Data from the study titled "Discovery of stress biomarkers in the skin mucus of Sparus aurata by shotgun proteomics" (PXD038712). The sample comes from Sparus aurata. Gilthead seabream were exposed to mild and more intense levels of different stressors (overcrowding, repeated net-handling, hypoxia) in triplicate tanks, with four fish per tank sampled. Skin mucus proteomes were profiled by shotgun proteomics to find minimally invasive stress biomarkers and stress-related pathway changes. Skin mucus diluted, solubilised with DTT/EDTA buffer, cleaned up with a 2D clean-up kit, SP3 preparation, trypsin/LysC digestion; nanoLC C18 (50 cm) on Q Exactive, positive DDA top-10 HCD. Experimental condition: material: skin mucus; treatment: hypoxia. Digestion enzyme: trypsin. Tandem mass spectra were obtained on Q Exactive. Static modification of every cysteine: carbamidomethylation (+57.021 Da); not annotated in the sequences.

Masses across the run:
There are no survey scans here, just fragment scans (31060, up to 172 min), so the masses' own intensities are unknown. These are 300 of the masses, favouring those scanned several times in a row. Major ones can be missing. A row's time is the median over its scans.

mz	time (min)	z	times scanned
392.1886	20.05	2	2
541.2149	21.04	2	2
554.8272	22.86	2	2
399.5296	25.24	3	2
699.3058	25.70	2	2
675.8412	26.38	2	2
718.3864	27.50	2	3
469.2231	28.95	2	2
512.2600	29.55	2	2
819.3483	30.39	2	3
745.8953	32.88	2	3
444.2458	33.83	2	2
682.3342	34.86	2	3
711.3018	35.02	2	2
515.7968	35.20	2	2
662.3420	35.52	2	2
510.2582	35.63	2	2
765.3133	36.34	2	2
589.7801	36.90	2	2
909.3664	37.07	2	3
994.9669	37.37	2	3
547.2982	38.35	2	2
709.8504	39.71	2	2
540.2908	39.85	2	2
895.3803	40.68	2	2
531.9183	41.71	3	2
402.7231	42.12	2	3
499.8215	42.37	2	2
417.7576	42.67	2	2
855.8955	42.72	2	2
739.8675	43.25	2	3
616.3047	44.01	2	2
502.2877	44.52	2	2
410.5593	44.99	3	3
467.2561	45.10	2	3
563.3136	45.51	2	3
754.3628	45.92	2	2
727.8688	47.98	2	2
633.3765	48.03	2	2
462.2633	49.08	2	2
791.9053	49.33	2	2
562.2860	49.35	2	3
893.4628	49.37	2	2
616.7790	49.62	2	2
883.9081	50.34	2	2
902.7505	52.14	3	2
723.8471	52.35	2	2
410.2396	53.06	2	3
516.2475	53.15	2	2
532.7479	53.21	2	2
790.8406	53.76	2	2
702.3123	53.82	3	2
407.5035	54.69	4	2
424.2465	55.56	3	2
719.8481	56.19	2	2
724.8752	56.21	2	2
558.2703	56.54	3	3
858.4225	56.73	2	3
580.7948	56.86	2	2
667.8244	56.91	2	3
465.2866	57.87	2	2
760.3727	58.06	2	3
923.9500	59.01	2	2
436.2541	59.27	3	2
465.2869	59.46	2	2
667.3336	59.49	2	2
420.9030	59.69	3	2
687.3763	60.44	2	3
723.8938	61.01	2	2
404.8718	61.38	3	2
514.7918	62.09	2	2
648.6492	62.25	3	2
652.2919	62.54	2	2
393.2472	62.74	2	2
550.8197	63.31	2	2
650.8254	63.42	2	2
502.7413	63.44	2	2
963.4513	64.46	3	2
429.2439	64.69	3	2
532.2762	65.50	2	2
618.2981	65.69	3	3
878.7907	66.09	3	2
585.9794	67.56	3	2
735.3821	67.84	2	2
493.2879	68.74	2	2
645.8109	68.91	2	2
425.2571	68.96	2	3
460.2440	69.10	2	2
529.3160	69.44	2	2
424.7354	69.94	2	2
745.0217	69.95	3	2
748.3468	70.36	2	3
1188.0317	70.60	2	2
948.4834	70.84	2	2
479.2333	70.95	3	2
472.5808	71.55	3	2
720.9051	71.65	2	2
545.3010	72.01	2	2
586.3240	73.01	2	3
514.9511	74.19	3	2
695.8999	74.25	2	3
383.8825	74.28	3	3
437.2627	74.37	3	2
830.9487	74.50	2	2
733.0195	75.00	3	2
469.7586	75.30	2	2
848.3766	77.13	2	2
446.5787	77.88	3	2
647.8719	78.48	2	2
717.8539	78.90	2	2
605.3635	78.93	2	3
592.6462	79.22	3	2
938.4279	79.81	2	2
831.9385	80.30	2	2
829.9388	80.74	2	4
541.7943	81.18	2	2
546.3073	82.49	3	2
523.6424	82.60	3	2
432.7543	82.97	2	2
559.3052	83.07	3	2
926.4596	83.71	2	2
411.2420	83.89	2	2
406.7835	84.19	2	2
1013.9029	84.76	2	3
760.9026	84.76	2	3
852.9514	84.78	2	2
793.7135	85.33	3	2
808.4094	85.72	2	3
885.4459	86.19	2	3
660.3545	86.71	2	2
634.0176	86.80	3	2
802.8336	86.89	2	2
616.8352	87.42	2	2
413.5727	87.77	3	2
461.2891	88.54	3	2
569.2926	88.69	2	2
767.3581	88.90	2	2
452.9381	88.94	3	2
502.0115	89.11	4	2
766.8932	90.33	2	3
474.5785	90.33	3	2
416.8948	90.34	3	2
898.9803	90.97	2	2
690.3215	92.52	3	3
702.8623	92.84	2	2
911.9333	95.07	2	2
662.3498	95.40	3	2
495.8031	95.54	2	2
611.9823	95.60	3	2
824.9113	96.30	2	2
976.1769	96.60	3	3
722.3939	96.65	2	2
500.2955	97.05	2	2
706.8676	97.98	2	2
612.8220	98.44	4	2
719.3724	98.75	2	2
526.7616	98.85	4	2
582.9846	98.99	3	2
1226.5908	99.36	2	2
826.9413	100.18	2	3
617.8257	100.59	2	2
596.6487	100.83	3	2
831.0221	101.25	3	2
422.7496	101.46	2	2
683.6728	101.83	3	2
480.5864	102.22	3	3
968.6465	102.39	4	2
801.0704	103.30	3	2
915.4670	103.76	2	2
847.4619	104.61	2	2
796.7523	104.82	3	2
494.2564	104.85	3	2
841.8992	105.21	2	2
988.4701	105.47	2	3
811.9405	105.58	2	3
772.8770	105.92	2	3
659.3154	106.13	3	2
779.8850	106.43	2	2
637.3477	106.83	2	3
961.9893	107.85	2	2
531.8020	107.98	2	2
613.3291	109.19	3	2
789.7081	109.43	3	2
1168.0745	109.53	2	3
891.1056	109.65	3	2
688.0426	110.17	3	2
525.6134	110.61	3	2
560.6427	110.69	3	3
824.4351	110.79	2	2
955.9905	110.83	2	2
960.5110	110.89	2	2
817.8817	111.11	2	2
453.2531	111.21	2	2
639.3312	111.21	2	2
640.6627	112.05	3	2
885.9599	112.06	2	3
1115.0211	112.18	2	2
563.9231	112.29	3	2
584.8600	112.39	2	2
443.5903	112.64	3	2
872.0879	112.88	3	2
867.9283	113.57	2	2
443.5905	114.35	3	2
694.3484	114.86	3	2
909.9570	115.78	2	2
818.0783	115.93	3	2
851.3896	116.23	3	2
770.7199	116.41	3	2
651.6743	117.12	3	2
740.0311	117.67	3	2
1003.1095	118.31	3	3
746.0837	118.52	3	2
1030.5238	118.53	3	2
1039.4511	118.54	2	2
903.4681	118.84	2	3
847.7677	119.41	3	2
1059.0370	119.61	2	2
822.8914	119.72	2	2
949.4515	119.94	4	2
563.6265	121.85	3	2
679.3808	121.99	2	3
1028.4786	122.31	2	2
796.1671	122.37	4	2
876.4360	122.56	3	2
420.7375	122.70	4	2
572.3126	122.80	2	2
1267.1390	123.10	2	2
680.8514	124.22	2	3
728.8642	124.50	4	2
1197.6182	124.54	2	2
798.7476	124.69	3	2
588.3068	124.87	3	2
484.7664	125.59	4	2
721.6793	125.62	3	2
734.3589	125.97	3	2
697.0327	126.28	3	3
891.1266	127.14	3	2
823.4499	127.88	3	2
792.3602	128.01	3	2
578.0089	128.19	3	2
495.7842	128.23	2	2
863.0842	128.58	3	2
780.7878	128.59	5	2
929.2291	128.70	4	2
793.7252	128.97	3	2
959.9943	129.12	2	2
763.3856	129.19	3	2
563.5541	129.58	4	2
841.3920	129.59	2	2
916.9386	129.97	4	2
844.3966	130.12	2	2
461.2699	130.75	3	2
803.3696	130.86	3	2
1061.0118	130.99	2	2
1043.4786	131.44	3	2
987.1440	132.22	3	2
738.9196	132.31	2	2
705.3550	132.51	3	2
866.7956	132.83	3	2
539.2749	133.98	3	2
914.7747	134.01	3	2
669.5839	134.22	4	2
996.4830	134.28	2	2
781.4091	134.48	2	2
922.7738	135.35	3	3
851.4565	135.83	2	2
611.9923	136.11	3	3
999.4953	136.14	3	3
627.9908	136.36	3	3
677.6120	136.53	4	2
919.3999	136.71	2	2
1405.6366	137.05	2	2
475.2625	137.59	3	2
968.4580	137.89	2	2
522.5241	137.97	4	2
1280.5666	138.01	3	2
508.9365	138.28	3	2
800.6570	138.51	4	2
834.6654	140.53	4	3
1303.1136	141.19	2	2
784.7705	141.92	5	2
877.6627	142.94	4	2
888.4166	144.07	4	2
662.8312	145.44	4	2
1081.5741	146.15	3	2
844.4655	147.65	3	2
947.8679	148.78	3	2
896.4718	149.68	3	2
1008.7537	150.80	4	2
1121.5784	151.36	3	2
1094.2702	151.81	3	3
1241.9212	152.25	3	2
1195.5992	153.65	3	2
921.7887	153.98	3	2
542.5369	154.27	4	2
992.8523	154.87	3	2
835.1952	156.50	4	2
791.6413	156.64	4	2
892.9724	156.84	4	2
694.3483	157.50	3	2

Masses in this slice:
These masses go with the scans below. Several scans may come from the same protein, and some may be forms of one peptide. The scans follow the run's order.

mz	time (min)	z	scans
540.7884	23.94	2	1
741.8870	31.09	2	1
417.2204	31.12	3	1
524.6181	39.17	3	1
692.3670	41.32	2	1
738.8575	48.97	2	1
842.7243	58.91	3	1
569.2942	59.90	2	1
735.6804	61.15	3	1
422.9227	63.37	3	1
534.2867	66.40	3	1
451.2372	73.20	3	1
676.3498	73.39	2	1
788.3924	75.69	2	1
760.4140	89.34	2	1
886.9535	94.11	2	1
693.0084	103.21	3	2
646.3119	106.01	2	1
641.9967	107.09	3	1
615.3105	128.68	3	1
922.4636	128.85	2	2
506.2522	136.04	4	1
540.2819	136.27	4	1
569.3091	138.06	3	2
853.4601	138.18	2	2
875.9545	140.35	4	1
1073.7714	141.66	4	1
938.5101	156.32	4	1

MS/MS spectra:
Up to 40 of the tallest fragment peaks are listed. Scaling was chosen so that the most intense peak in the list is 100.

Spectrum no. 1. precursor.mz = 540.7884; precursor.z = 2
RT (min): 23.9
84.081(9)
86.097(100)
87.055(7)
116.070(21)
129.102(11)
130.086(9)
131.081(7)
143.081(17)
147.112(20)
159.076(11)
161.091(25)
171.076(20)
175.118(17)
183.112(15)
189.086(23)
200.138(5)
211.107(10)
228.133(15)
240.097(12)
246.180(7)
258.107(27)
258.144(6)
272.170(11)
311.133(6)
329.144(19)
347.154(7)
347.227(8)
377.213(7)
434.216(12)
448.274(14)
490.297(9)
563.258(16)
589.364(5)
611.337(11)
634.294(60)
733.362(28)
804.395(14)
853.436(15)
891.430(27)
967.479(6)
Marked peaks: 147.11 -> y1, 246.18 -> y2, 347.23 -> y3, 448.27 -> y4, 611.34 -> y5, 853.44 -> y7, 967.48 -> y8, 228.13 -> b2, 129.10 -> y1-18, 130.09 -> y1-17, 211.11 -> b2-17, 200.14 -> a2, 84.08 -> Imm-K-17, 86.10 -> Imm-L/I, 87.06 -> Imm-N
Best candidate: LNNQYTTVK (99%)
From: Envoplakin-like (LOC115575925, A0A671TZM8)
Likely co-fragmented peptide: STSAVAEMQR, charge 2, m/z 540.26; its peaks: 175.12 -> y1, 189.09 -> b2, 347.15 -> b4, 434.22 -> y3, 563.26 -> y4, 634.29 -> y5, 733.36 -> y6, 804.40 -> y7, 891.43 -> y8

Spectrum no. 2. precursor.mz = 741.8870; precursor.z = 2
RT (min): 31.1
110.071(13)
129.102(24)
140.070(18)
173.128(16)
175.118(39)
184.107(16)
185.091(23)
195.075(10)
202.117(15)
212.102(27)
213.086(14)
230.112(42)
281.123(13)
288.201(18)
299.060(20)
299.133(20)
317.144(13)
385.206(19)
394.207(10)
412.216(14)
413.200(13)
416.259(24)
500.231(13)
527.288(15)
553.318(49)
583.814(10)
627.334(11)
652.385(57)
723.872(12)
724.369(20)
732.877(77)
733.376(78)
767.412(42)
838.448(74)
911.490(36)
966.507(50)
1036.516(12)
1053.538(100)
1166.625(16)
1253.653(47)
Marked peaks: 175.12 -> y1, 288.20 -> y2, 416.26 -> y3, 553.32 -> y4, 652.39 -> y5, 767.41 -> y6, 838.45 -> y7, 966.51 -> y8, 1053.54 -> y9, 1166.63 -> y10, 583.81 -> y10^2, 1253.65 -> y11, 627.33 -> y11^2, 230.11 -> b2, 317.14 -> b3, 1036.52 -> y9-17, 212.10 -> b2-18, 213.09 -> b2-17, 299.13 -> b3-18, 412.22 -> b4-18, 413.20 -> b4-17, 500.23 -> b5-17, 202.12 -> a2, 732.88 -> parent-18^2, 733.38 -> parent-17^2, 110.07 -> Imm-H
Best candidate: QTSLSQADVHQIR (99%)
From: Envoplakin-like (LOC115575925, A0A671TZM8)

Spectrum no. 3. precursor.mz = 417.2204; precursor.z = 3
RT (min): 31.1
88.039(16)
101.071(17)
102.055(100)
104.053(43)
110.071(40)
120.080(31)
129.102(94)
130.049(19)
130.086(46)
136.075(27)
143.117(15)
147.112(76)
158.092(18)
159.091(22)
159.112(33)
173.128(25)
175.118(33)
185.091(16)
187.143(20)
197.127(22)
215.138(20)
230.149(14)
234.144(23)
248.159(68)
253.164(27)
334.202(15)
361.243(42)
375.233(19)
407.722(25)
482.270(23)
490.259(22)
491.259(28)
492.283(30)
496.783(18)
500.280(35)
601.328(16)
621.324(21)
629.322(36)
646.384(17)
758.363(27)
Marked peaks: 147.11 -> y1, 248.16 -> y2, 361.24 -> y3, 492.28 -> y4, 621.32 -> y5, 500.28 -> b4, 629.32 -> b5, 758.36 -> b6, 129.10 -> y1-18, 130.09 -> y1-17, 230.15 -> y2-18, 253.16 -> b2-17, 482.27 -> b4-18, 601.33 -> a5, 102.06 -> Imm-E, 104.05 -> Imm-M
Best candidate: LRETEEMLTK (99%)
From: a variant or close relative of Charged multivesicular body protein 4c-like (chmp4ba, A0A671UQ97)

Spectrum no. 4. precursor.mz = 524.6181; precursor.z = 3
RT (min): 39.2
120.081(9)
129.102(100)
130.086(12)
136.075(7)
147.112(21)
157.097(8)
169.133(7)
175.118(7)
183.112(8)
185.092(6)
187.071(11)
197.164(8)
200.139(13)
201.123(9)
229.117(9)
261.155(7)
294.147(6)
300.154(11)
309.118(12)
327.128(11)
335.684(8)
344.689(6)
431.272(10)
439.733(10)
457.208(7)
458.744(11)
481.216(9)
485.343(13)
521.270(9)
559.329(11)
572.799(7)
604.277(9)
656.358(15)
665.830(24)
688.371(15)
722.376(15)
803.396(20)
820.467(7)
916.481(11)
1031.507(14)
Marked peaks: 147.11 -> y1, 431.27 -> y3, 559.33 -> y4, 688.37 -> y5, 344.69 -> y5^2, 803.40 -> y6, 916.48 -> y7, 458.74 -> y7^2, 1031.51 -> y8, 572.80 -> y9^2, 665.83 -> y11^2, 722.38 -> y12^2, 656.36 -> b6, 129.10 -> y1-18, 130.09 -> y1-17, 335.68 -> y5-18^2, 300.15 -> internal LGE
Best candidate: KLGELDLDEQQRK (99%)
From: Dual specificity mitogen-activated protein kinase kinase 2 (MAP2K2, A0A671WQD6)

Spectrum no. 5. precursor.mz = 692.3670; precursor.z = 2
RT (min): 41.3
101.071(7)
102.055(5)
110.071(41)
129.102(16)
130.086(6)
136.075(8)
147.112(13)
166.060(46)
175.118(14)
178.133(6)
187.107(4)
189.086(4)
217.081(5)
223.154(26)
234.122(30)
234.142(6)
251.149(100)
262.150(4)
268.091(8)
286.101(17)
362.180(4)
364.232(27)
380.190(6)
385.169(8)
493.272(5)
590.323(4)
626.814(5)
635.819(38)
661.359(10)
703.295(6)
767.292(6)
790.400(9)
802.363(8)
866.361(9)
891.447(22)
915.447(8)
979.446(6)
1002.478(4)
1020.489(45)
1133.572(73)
Marked peaks: 175.12 -> y1, 262.15 -> y2, 590.32 -> y5, 661.36 -> y6, 790.40 -> y7, 891.45 -> y8, 1020.49 -> y9, 1133.57 -> y10, 635.82 -> y11^2, 251.15 -> b2, 364.23 -> b3, 493.27 -> b4, 362.18 -> b6^2, 1002.48 -> y9-18, 626.81 -> y11-18^2, 223.15 -> a2, 380.19 -> internal HLE, 102.06 -> Imm-E, 110.07 -> Imm-H
Best candidate: IHLETEATNISR (99%)
From: Envoplakin-like (LOC115575925, A0A671TZM8)

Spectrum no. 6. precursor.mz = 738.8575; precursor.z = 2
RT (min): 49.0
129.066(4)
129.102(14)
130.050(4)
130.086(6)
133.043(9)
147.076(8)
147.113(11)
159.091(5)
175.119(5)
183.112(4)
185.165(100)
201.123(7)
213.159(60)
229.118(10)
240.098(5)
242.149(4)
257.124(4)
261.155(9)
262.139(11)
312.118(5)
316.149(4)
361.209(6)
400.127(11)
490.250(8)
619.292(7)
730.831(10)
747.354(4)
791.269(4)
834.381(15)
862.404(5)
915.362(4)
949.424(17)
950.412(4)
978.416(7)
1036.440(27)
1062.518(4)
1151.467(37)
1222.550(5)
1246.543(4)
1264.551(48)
Marked peaks: 147.11 -> y1, 262.14 -> y2, 361.21 -> y3, 490.25 -> y4, 619.29 -> y5, 747.35 -> y6, 834.38 -> y7, 1036.44 -> y9, 1151.47 -> y10, 1264.55 -> y11, 213.16 -> b2, 129.10 -> y1-18, 130.09 -> y1-17, 1246.54 -> y11-18, 185.17 -> a2, 201.12 -> internal LD-28, 229.12 -> internal LD, 316.15 -> internal LDS
Best candidate: LVLDSDSQEEVDK (99%)
From: FAD synthase (FLAD1, A0A671W929)

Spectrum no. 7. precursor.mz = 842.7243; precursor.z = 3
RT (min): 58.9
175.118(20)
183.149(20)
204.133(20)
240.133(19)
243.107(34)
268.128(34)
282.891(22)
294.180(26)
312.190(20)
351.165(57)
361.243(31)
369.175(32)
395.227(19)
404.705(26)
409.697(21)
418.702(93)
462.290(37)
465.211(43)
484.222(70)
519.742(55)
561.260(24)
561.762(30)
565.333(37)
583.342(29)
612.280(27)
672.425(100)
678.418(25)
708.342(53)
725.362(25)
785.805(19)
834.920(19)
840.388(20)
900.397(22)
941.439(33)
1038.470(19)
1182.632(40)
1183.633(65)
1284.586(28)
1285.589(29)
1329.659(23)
Marked peaks: none
Best candidate: none found

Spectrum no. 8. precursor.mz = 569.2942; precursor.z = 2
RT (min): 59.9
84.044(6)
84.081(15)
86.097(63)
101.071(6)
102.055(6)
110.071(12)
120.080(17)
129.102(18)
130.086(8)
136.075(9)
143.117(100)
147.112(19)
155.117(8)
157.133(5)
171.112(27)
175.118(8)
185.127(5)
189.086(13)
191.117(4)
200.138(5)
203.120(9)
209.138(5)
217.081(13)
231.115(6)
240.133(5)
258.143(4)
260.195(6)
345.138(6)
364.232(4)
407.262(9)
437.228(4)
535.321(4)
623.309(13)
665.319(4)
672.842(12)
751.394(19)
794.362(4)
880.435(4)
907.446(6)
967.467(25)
Marked peaks: 147.11 -> y1, 260.20 -> y2, 407.26 -> y3, 535.32 -> y4, 751.39 -> y6, 880.44 -> y7, 967.47 -> y8, 171.11 -> b2, 258.14 -> b3, 129.10 -> y1-18, 130.09 -> y1-17, 240.13 -> b3-18, 143.12 -> a2, 189.09 -> internal SE-28, 217.08 -> internal SE, 345.14 -> internal SEQ, 84.04 -> Imm-E-18, 84.08 -> Imm-K-17, 86.10 -> Imm-L/I, 101.07 -> Imm-Q, 102.06 -> Imm-E, 120.08 -> Imm-F
Best candidate: GISESEQFLK (99%)
From: Methionine aminopeptidase (METAP1, A0A671WVP5)

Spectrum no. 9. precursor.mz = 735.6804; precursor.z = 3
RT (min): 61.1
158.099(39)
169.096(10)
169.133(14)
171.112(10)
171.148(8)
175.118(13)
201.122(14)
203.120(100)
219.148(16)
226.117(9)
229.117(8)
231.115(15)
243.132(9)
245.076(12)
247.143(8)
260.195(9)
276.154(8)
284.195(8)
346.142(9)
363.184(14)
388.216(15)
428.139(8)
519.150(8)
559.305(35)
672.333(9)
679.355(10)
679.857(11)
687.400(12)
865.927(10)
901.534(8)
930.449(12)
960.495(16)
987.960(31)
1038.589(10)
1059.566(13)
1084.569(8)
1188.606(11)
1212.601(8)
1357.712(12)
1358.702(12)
Marked peaks: 276.15 -> y2, 363.18 -> y3, 559.31 -> y5, 687.40 -> y6, 901.53 -> y8, 1038.59 -> y9, 1357.71 -> y12, 679.36 -> y12^2, 865.93 -> y15^2, 930.45 -> y16^2, 987.96 -> y17^2, 231.12 -> b2, 346.14 -> b3, 203.12 -> a2, 245.08 -> internal DE, 519.15 -> internal DENC, 679.86 -> y12^2+i
Best candidate: MVDENCVGFDHTIKPVSEK (99%)
From: Multifunctional protein CAD (CAD, A0A671UB43)

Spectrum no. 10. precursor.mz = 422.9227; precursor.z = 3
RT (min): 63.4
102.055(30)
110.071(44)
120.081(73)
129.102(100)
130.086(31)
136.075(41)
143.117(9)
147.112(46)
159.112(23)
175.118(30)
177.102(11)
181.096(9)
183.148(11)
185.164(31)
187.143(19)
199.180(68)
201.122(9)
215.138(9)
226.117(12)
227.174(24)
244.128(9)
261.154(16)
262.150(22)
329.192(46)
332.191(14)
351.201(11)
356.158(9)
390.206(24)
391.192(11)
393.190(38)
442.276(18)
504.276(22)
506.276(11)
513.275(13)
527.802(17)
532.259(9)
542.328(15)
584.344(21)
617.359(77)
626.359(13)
Marked peaks: 147.11 -> y1, 261.15 -> y2, 332.19 -> y3, 542.33 -> y5, 527.80 -> y9^2, 584.34 -> y10^2, 129.10 -> y1-18, 130.09 -> y1-17, 244.13 -> y2-17, 185.16 -> a2, 102.06 -> Imm-E
Best candidate: VLNRLEPLANK (99%)
From: Cation-dependent mannose-6-phosphate receptor (M6PR, A0A671WC00)

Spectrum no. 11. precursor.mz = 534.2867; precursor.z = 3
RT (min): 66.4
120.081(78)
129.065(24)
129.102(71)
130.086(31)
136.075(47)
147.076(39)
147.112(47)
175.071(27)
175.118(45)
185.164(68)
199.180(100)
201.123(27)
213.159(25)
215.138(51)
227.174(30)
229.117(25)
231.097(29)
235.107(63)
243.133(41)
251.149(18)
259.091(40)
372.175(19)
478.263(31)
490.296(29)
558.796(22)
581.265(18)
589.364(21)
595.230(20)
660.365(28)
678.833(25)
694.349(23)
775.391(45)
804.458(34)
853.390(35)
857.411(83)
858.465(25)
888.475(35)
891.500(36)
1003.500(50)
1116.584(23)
Marked peaks: 147.11 -> y1, 660.37 -> y5, 775.39 -> y6, 888.48 -> y7, 1003.50 -> y8, 1116.58 -> y9, 558.80 -> y9^2, 227.17 -> b2, 129.10 -> y1-18, 130.09 -> y1-17, 678.83 -> y11-18^2, 199.18 -> a2, 372.18 -> internal LEE
Best candidate: ILEELDLDEQQKK (99%)
From: a variant or close relative of Dual specificity mitogen-activated protein kinase kinase 2 (MAP2K2, A0A671WQD6)

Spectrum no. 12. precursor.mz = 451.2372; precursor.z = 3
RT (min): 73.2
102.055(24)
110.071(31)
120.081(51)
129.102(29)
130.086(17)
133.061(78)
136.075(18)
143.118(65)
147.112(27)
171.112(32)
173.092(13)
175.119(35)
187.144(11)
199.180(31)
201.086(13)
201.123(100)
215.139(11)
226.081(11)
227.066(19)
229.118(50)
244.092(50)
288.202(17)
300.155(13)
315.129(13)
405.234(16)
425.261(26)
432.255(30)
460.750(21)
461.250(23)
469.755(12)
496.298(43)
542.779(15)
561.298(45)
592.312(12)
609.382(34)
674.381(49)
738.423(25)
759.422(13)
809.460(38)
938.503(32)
Marked peaks: 175.12 -> y1, 288.20 -> y2, 425.26 -> y3, 496.30 -> y4, 609.38 -> y5, 738.42 -> y6, 809.46 -> y7, 405.23 -> y7^2, 938.50 -> y8, 469.76 -> y8^2, 244.09 -> b2, 315.13 -> b3, 460.75 -> y8-18^2, 226.08 -> b2-18, 227.07 -> b2-17, 300.16 -> internal AVE, 102.06 -> Imm-E, 110.07 -> Imm-H, 461.25 -> y8-18^2+i
Best candidate: DQAVEAELAHLR (99%)
From: Envoplakin-like (LOC115575925, A0A671TZM8)

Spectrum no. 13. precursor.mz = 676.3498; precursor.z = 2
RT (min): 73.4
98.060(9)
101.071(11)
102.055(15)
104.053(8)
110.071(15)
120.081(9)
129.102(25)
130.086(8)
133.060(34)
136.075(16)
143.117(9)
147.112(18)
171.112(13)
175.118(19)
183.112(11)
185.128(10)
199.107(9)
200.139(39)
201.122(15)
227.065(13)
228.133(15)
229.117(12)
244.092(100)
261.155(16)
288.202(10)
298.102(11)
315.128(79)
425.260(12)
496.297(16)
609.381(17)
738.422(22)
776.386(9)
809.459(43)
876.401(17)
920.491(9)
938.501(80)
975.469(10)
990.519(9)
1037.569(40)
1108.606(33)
Same neutral mass as scan 12, at another charge and at about the same time. Recurring here: scan 12's y1, y2, y3, y4, y5, y6, y7 and y8.
Marked peaks: 175.12 -> y1, 288.20 -> y2, 425.26 -> y3, 496.30 -> y4, 609.38 -> y5, 738.42 -> y6, 809.46 -> y7, 938.50 -> y8, 1037.57 -> y9, 1108.61 -> y10, 244.09 -> b2, 315.13 -> b3, 920.49 -> y8-18, 227.07 -> b2-17, 298.10 -> b3-17, 143.12 -> internal AV-28, 171.11 -> internal AV, 185.13 -> internal LA, 201.12 -> internal VE-28, 229.12 -> internal VE, 101.07 -> Imm-Q, 102.06 -> Imm-E, 110.07 -> Imm-H
Best candidate: DQAVEAELAHLR (99%)
From: Envoplakin-like (LOC115575925, A0A671TZM8)

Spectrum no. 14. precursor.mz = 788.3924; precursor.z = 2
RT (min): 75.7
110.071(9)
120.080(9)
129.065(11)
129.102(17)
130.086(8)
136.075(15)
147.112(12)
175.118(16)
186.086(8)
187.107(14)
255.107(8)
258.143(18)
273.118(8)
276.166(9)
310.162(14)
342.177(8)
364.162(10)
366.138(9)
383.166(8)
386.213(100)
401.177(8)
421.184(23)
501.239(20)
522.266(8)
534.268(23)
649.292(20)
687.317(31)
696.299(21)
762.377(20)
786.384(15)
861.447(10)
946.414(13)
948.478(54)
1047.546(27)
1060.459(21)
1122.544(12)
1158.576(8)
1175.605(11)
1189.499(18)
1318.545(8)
Marked peaks: 147.11 -> y1, 364.16 -> y3, 421.18 -> y4, 534.27 -> y5, 649.29 -> y6, 762.38 -> y7, 861.45 -> y8, 948.48 -> y9, 1047.55 -> y10, 1175.61 -> y11, 129.07 -> b2, 186.09 -> b3, 273.12 -> b4, 401.18 -> b5, 129.10 -> y1-18, 130.09 -> y1-17, 187.11 -> y2-17, 1158.58 -> y11-17, 255.11 -> b4-18, 383.17 -> b5-18
Best candidate: GAGSQQVSVLDLGCGK (99%)
From: mRNA cap guanine-N(7) methyltransferase (RNMT, A0A671UHD5)

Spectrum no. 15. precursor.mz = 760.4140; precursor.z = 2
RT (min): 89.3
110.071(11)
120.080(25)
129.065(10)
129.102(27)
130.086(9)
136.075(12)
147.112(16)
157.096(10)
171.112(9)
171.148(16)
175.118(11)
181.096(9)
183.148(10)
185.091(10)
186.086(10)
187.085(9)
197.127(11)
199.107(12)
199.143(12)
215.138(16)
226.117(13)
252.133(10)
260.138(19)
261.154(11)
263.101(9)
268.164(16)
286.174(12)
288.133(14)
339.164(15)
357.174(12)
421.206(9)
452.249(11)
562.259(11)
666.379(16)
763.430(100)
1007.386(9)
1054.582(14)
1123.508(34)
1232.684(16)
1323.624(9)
Marked peaks: 147.11 -> y1, 666.38 -> y6, 763.43 -> y7, 1232.68 -> y12, 288.13 -> b2, 129.10 -> y1-18, 130.09 -> y1-17, 260.14 -> a2, 357.17 -> internal PTAS, 421.21 -> internal PPPE
Best candidate: TWPTASIPPPEPVK (90%)
From: Multifunctional protein CAD (CAD, A0A671UB43)

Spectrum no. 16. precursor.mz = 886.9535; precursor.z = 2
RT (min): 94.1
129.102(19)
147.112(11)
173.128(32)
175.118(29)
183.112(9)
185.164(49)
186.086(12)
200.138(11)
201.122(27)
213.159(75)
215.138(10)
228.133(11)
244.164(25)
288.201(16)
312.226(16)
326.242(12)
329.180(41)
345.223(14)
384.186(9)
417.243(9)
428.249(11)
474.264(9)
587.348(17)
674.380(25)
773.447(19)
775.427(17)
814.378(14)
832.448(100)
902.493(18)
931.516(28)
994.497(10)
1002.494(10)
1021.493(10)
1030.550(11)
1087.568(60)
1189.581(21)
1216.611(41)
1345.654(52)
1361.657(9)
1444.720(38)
Marked peaks: 175.12 -> y1, 345.22 -> y3, 474.26 -> y4, 587.35 -> y5, 773.45 -> y7, 902.49 -> y8, 1030.55 -> y9, 1087.57 -> y10, 1216.61 -> y11, 1345.65 -> y12, 1444.72 -> y13, 201.12 -> b2, 329.18 -> b3, 428.25 -> b4, 183.11 -> b2-18, 173.13 -> a2, 185.16 -> internal VL-28, 186.09 -> internal GQ, 200.14 -> internal QV-28, 213.16 -> internal VL, 228.13 -> internal QV
Best candidate: SLQVEEGQESVLEAVR (99%)
From: Guanine nucleotide-binding protein-like 3 (GNL3, A0A671W0K7)

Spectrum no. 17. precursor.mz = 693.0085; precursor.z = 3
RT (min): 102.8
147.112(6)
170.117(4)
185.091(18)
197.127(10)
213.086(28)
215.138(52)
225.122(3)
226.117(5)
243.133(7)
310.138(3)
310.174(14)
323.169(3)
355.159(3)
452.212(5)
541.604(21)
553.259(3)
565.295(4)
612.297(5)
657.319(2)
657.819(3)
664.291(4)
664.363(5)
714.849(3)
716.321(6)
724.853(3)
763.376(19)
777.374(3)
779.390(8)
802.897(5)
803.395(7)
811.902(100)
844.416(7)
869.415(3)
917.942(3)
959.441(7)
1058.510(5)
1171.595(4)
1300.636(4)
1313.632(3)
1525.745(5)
Marked peaks: 147.11 -> y1, 310.17 -> y2, 553.26 -> y4, 716.32 -> y5, 844.42 -> y6, 959.44 -> y7, 1058.51 -> y8, 1171.60 -> y9, 1300.64 -> y10, 714.85 -> y11^2, 1525.75 -> y12, 763.38 -> y12^2, 811.90 -> y13^2, 869.42 -> y14^2, 917.94 -> y15^2, 612.30 -> y15^3, 243.13 -> b2, 777.37 -> b7, 802.90 -> y13-18^2, 803.40 -> y13-17^2, 225.12 -> b2-18, 215.14 -> a2, 185.09 -> internal PD-28, 213.09 -> internal PD, 226.12 -> internal PQ, 310.14 -> internal PDP, 323.17 -> internal PPQ, 355.16 -> internal PQE, 452.21 -> internal PPQE, 565.30 -> internal PPQEL, 664.29 -> internal PDPPQE, 664.36 -> internal PPQELV
Best candidate: EIPDPPQELVDKYNEYK (99%)
From: Apolipoprotein A-II (apoa2, A0A671WM58)

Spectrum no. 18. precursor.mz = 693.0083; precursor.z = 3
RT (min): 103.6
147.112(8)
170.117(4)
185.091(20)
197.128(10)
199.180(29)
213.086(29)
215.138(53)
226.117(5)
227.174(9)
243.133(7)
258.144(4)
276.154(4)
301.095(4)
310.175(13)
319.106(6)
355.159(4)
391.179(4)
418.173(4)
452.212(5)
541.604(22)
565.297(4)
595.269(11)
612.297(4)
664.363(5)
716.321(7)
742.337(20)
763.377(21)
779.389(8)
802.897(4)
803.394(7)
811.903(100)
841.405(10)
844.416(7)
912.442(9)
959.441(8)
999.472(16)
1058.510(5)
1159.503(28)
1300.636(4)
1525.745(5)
The same precursor as scan 17. Shared peaks include that scan's y6, y7, y8, y10, y12, y12^2, y13^2 and y15^3.
Marked peaks: 147.11 -> y1, 310.18 -> y2, 716.32 -> y5, 844.42 -> y6, 959.44 -> y7, 1058.51 -> y8, 1300.64 -> y10, 1525.75 -> y12, 763.38 -> y12^2, 811.90 -> y13^2, 612.30 -> y15^3, 243.13 -> b2, 802.90 -> y13-18^2, 803.39 -> y13-17^2, 215.14 -> a2, 185.09 -> internal PD-28, 213.09 -> internal PD, 226.12 -> internal PQ, 355.16 -> internal PQE, 452.21 -> internal PPQE, 565.30 -> internal PPQEL, 664.36 -> internal PPQELV
Best candidate: EIPDPPQELVDKYNEYK (99%)
From: Apolipoprotein A-II (apoa2, A0A671WM58)

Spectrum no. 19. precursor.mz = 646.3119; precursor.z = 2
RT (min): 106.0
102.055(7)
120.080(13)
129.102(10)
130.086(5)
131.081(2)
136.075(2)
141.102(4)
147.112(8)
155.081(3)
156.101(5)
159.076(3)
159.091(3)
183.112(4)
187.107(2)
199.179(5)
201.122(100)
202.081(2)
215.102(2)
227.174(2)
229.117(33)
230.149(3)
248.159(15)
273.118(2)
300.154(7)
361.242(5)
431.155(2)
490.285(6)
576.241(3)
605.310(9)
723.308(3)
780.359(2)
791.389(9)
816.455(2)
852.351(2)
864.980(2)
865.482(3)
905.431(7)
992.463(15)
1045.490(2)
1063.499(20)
Marked peaks: 147.11 -> y1, 248.16 -> y2, 361.24 -> y3, 490.29 -> y4, 605.31 -> y5, 791.39 -> y6, 905.43 -> y7, 992.46 -> y8, 1063.50 -> y9, 229.12 -> b2, 300.15 -> b3, 129.10 -> y1-18, 130.09 -> y1-17, 230.15 -> y2-18, 1045.49 -> y9-18, 201.12 -> a2, 131.08 -> internal AS-28, 159.08 -> internal AS, 202.08 -> internal SN, 273.12 -> internal ASN, 431.16 -> internal WDE, 102.06 -> Imm-E, 159.09 -> Imm-W
Best candidate: DIASNWDELTK (99%)
From: Envoplakin-like (LOC115575925, A0A671TZM8)

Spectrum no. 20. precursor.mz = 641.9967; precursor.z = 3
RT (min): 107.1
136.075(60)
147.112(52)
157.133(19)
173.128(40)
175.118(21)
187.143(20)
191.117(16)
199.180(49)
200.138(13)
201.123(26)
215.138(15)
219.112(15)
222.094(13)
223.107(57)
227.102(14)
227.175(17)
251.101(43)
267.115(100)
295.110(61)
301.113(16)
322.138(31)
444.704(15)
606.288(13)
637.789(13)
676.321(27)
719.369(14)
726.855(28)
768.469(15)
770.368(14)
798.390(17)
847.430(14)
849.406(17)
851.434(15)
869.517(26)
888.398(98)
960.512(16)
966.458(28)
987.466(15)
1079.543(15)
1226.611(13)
Marked peaks: 147.11 -> y1, 851.43 -> y7, 966.46 -> y8, 1079.54 -> y9, 1226.61 -> y10, 726.86 -> y12^2, 770.37 -> y13^2, 849.41 -> y15^2, 227.18 -> b2, 199.18 -> a2
Best candidate: ILGTSPEFIDSAENRFK (99%)
From: Multifunctional protein CAD (CAD, A0A671UB43)

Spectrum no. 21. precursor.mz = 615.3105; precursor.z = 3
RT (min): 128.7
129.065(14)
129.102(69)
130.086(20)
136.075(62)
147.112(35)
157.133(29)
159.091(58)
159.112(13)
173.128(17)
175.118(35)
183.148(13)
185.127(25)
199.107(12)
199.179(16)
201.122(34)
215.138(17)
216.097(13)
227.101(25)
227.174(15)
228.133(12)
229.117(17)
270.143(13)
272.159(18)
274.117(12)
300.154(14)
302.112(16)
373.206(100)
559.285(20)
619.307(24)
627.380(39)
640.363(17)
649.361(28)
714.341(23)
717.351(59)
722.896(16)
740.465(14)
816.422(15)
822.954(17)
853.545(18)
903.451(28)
Marked peaks: 147.11 -> y1, 373.21 -> y3, 559.29 -> y4, 717.35 -> y6, 816.42 -> y7, 903.45 -> y8, 185.13 -> b2, 300.15 -> b3, 714.34 -> b6, 129.10 -> y1-18, 130.09 -> y1-17, 157.13 -> a2, 272.16 -> a3, 199.11 -> internal PE-28, 201.12 -> internal VE-28, 216.10 -> internal QS, 227.10 -> internal PE, 228.13 -> internal VQ, 229.12 -> internal VE, 274.12 -> internal DW-28, 302.11 -> internal DW, 159.09 -> Imm-W
Best candidate: LADWVEVQSVSAWPEK (99%)
From: Cytosolic non-specific dipeptidase (CNDP2, A0A671W6L7)

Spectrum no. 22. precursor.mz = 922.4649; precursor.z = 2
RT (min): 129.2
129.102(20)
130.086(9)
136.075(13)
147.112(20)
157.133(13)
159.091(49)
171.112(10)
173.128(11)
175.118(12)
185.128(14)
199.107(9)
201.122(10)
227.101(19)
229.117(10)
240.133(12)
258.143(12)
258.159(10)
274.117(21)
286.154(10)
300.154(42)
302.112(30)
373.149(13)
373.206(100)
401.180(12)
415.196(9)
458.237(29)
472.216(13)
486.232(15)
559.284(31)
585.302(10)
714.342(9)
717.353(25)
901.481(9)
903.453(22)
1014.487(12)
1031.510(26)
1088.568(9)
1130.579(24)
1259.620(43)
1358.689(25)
Same neutral mass as scan 21, at another charge. Recurring here: scan 21's b2, b3, b6, y1, y3, y4, y6 and y8.
Marked peaks: 147.11 -> y1, 373.21 -> y3, 559.28 -> y4, 717.35 -> y6, 903.45 -> y8, 1031.51 -> y9, 1130.58 -> y10, 1259.62 -> y11, 1358.69 -> y12, 185.13 -> b2, 300.15 -> b3, 486.23 -> b4, 585.30 -> b5, 714.34 -> b6, 129.10 -> y1-18, 130.09 -> y1-17, 258.14 -> y2-18, 1014.49 -> y9-17, 157.13 -> a2, 458.24 -> a4, 199.11 -> internal PE-28, 201.12 -> internal VE-28, 227.10 -> internal PE, 229.12 -> internal VE, 258.16 -> internal WV-28, 274.12 -> internal DW-28, 286.15 -> internal WV, 302.11 -> internal DW, 373.15 -> internal ADW, 401.18 -> internal DWV, 415.20 -> internal WVE, 472.22 -> internal ADWV, 159.09 -> Imm-W
Best candidate: LADWVEVQSVSAWPEK (99%)
From: Cytosolic non-specific dipeptidase (CNDP2, A0A671W6L7)

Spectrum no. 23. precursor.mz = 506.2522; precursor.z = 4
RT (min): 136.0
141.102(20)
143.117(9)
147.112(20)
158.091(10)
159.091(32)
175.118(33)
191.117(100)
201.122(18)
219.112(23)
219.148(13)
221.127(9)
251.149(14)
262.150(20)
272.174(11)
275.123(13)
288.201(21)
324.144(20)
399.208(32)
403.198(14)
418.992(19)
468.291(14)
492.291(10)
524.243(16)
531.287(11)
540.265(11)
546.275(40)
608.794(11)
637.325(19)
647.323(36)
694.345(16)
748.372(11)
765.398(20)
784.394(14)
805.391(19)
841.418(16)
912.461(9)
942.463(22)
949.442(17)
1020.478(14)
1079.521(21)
Marked peaks: 175.12 -> y1, 262.15 -> y2, 399.21 -> y3, 546.28 -> y4, 647.32 -> y5, 748.37 -> y6, 805.39 -> y7, 403.20 -> y7^2, 949.44 -> y9, 1020.48 -> y10, 219.11 -> b2, 158.09 -> y1-17, 191.12 -> a2, 251.15 -> internal HL
Best candidate: AFSGLEHLFAGSGTTFHSR (99%)
From: FAD synthase (FLAD1, A0A671W929)

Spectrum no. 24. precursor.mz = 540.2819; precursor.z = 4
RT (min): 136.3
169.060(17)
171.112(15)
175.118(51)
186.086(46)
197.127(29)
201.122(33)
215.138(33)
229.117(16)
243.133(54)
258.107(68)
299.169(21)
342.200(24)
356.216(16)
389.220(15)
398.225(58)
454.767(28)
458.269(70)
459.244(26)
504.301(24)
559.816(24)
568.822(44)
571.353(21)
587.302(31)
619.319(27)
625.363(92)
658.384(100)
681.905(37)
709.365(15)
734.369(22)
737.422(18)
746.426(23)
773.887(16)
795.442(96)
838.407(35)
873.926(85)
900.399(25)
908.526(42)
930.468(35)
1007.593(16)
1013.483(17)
Marked peaks: 175.12 -> y1, 459.24 -> y3, 587.30 -> y4, 734.37 -> y5, 709.37 -> y11^2, 773.89 -> y12^2, 838.41 -> y13^2, 873.93 -> y14^2, 930.47 -> y15^2, 171.11 -> b2, 299.17 -> b3
Best candidate: IGQIAEELRGEDIFQFHR (99%)
From: Translin-associated protein X (TSNAX, A0A671VLK0)
Likely co-fragmented peptide: GAEILEVLHSLPSVR, charge 3, m/z 540.64; its peaks: 258.11 -> b3, 458.27 -> y4, 571.35 -> y5, 658.38 -> y6, 795.44 -> y7, 908.53 -> y8, 1007.59 -> y9

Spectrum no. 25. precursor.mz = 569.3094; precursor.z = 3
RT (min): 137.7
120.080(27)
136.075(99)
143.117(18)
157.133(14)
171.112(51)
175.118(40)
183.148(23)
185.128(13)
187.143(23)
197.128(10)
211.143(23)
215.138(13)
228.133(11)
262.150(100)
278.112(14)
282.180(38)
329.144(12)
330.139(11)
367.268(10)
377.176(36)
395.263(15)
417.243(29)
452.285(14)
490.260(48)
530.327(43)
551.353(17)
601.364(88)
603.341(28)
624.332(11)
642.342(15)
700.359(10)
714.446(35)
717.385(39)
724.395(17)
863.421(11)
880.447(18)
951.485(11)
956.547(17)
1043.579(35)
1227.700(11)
Marked peaks: 175.12 -> y1, 262.15 -> y2, 377.18 -> y3, 490.26 -> y4, 603.34 -> y5, 717.39 -> y6, 880.45 -> y7, 951.49 -> y8, 215.14 -> b2, 642.34 -> b6, 700.36 -> y6-17, 863.42 -> y7-17, 197.13 -> b2-18, 624.33 -> b6-18, 187.14 -> a2, 157.13 -> internal AL-28, 185.13 -> internal AL, 228.13 -> internal VQ, 278.11 -> internal YN, 329.14 -> internal QEA, 136.08 -> Imm-Y
Best candidate: ITVQEALAYNLIDSR (99%)
From: Envoplakin-like (LOC115575925, A0A671TZM8)
Likely co-fragmented peptide: VAVPLAISGGQIAILER, charge 3, m/z 569.68; its peaks: 171.11 -> b2, 417.24 -> y3, 530.33 -> y4, 551.35 -> b6, 601.36 -> y5, 714.45 -> y6, 956.55 -> y9, 1043.58 -> y10, 1227.70 -> y12

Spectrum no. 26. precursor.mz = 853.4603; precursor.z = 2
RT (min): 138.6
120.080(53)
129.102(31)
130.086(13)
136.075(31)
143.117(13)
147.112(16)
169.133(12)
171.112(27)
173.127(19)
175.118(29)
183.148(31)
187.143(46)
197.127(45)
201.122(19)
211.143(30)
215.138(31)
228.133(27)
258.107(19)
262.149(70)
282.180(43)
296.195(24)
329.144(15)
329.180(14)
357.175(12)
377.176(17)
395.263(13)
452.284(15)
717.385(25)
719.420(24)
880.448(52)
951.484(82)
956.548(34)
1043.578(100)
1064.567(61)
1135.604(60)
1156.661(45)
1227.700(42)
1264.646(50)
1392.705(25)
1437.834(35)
Same neutral mass as scan 25, in a different charge state. Shared peaks include scan 25's b2, y1, y2, y3, y6, y7 and y8.
Marked peaks: 175.12 -> y1, 262.15 -> y2, 377.18 -> y3, 717.39 -> y6, 880.45 -> y7, 951.48 -> y8, 1064.57 -> y9, 1135.60 -> y10, 1264.65 -> y11, 1392.71 -> y12, 215.14 -> b2, 197.13 -> b2-18, 296.20 -> b3-18, 187.14 -> a2, 173.13 -> internal TV-28, 201.12 -> internal TV, 228.13 -> internal VQ, 258.11 -> internal QE, 329.14 -> internal QEA, 329.18 -> internal TVQ, 357.18 -> internal VQE, 136.08 -> Imm-Y
Best candidate: ITVQEALAYNLIDSR (99%)
From: Envoplakin-like (LOC115575925, A0A671TZM8)
Likely co-fragmented peptide: VAVPLAISGGQIAILER, charge 2, m/z 854.01; its peaks: 171.11 -> b2, 956.55 -> y9, 1043.58 -> y10, 1156.66 -> y11, 1227.70 -> y12, 1437.83 -> y14

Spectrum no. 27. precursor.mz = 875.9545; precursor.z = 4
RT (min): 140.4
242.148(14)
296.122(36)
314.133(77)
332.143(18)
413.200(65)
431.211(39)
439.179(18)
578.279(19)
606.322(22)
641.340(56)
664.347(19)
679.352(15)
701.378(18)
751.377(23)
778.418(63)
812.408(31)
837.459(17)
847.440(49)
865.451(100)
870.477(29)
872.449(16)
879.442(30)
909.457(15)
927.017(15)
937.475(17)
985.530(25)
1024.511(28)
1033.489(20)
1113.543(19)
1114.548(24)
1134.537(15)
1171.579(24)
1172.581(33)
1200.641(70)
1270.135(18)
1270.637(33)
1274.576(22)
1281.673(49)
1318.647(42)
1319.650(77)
Marked peaks: 1200.64 -> y10, 870.48 -> y15^2, 927.02 -> y16^2, 1270.14 -> y22^2, 879.44 -> y23^3, 679.35 -> b5, 778.42 -> b6, 865.45 -> b7, 847.44 -> b7-18, 1171.58 -> b10-17, 837.46 -> a7, 296.12 -> internal PTD-18, 314.13 -> internal PTD, 439.18 -> internal PPED, 1172.58 -> b10-17+i, 1270.64 -> y22^2+i
Best candidate: FFRDIVSPPEDESELGLQLQPTDKLEELQK (60%)
From: DNA helicase (XRCC6, A0A671TZ73), if the peptide is right

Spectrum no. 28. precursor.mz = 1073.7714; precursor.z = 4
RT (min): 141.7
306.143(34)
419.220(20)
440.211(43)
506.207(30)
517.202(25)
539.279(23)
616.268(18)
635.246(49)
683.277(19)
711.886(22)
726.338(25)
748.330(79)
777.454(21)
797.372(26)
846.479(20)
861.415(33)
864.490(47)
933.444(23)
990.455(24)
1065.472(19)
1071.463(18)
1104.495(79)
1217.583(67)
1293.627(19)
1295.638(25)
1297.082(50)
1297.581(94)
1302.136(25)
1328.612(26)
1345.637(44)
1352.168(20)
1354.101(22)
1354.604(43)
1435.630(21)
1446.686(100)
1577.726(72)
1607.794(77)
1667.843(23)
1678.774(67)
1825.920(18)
Marked peaks: 419.22 -> y4, 726.34 -> y7, 797.37 -> y8, 1297.08 -> y25^2, 1354.10 -> y26^2, 1435.63 -> y27^2, 777.45 -> b7, 864.49 -> b8, 711.89 -> b13^2, 846.48 -> b8-18, 1297.58 -> y25^2+i, 1354.60 -> y26^2+i
Best candidate: VIHSILNSPYANLYNPENIYLSEHGGGAGNNWASGYSQGK (60%)
From: Tubulin gamma chain (TUBG1, A0A671Y521), if the peptide is right
Likely co-fragmented peptide: SWQDVQTSNAYLSASATLDDIAQSEVYKK, charge 3, m/z 1073.52; its peaks: 517.20 -> b4, 616.27 -> b5, 1295.64 -> y11, 1667.84 -> y15

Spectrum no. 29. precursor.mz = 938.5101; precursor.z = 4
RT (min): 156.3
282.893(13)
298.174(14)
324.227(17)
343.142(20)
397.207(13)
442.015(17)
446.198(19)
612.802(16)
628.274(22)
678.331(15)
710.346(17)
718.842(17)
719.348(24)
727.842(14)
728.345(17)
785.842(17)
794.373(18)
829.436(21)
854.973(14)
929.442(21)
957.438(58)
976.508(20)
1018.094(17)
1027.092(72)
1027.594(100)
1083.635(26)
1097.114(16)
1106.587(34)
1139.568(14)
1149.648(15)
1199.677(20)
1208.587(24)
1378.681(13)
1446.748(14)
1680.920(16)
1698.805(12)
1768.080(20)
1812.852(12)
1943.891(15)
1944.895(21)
Marked peaks: 1027.09 -> y19^2, 1083.64 -> y20^2, 1199.68 -> y22^2, 446.20 -> b4, 794.37 -> b8, 957.44 -> b9, 612.80 -> b12^2, 727.84 -> b14^2, 1698.81 -> b16, 1018.09 -> y19-18^2, 719.35 -> b7-18, 718.84 -> b14-18^2, 929.44 -> a9, 324.23 -> internal LPL, 397.21 -> internal PGLE, 728.35 -> b14^2+i, 1027.59 -> y19^2+i
Best candidate: SSDRPPPGYPGLETMLPLLLTAVSDGRLTLDDIIK (60%)
From: Multifunctional protein CAD (CAD, A0A671UB43), if the peptide is right
Likely co-fragmented peptide: TLRDIETFYNTTVEEMPMNVADLL, charge 3, m/z 939.13; its peaks: 829.44 -> b7, 976.51 -> b8, 1139.57 -> b9, 1812.85 -> b15, 1943.89 -> b16

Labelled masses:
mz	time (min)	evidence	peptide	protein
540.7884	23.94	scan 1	LNNQYTTVK	Envoplakin-like (A0A671TZM8)
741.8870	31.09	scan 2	QTSLSQADVHQIR	Envoplakin-like (A0A671TZM8)
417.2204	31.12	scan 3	LRETEEMLTK	a variant or close relative of chmp4ba
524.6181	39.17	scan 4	KLGELDLDEQQRK	MAP2K2
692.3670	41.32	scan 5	IHLETEATNISR	Envoplakin-like (A0A671TZM8)
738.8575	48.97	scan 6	LVLDSDSQEEVDK	FLAD1
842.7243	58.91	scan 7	no label	-
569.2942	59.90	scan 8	GISESEQFLK	METAP1
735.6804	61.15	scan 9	MVDENCVGFDHTIKPVSEK	CAD
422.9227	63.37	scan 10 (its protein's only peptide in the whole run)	VLNRLEPLANK	M6PR (rests on one peptide)
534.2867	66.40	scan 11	ILEELDLDEQQKK	a variant or close relative of MAP2K2
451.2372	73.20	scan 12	DQAVEAELAHLR	Envoplakin-like (A0A671TZM8)
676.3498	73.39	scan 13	DQAVEAELAHLR	Envoplakin-like (A0A671TZM8)
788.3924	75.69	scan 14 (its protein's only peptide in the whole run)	GAGSQQVSVLDLGCGK	RNMT (rests on one peptide)
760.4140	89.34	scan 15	TWPTASIPPPEPVK	CAD
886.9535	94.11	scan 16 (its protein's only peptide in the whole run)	SLQVEEGQESVLEAVR	GNL3 (rests on one peptide)
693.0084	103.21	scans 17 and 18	EIPDPPQELVDKYNEYK	apoa2
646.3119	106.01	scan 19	DIASNWDELTK	Envoplakin-like (A0A671TZM8)
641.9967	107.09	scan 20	ILGTSPEFIDSAENRFK	CAD
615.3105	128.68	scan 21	LADWVEVQSVSAWPEK	CNDP2
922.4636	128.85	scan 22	LADWVEVQSVSAWPEK	CNDP2
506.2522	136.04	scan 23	AFSGLEHLFAGSGTTFHSR	FLAD1
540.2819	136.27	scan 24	IGQIAEELRGEDIFQFHR	TSNAX
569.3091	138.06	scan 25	ITVQEALAYNLIDSR	Envoplakin-like (A0A671TZM8)
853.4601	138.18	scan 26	ITVQEALAYNLIDSR	Envoplakin-like (A0A671TZM8)
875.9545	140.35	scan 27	FFRDIVSPPEDESELGLQLQPTDKLEELQK (uncertain)	XRCC6, if the peptide is right
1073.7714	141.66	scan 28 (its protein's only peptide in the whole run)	VIHSILNSPYANLYNPENIYLSEHGGGAGNNWASGYSQGK (uncertain)	TUBG1, if the peptide is right (rests on one peptide)
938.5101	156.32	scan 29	SSDRPPPGYPGLETMLPLLLTAVSDGRLTLDDIIK (uncertain)	CAD, if the peptide is right

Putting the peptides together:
- Scans 1, 2, 5, 12, 13, 19, 25 and 26: 6 peptides of Envoplakin-like (LOC115575925, A0A671TZM8). These scans cover residues 355-365, 401-409, 1099-1111, 1160-1171, 1206-1217 and 1626-1640 of its 1709 residues.
- Scans 4 and 11: 2 peptides of Dual specificity mitogen-activated protein kinase kinase 2 (MAP2K2, A0A671WQD6) or of its close relatives.
- Scans 6 and 23: 2 peptides of FAD synthase (FLAD1, A0A671W929). These scans cover residues 241-259 and 302-314 of its 564 residues.
- Scans 9, 15 and 20: 3 peptides of Multifunctional protein CAD (CAD, A0A671UB43). These scans cover residues 782-800, 1036-1052 and 1814-1827 of its 2224 residues. Scan 29 may belong here too.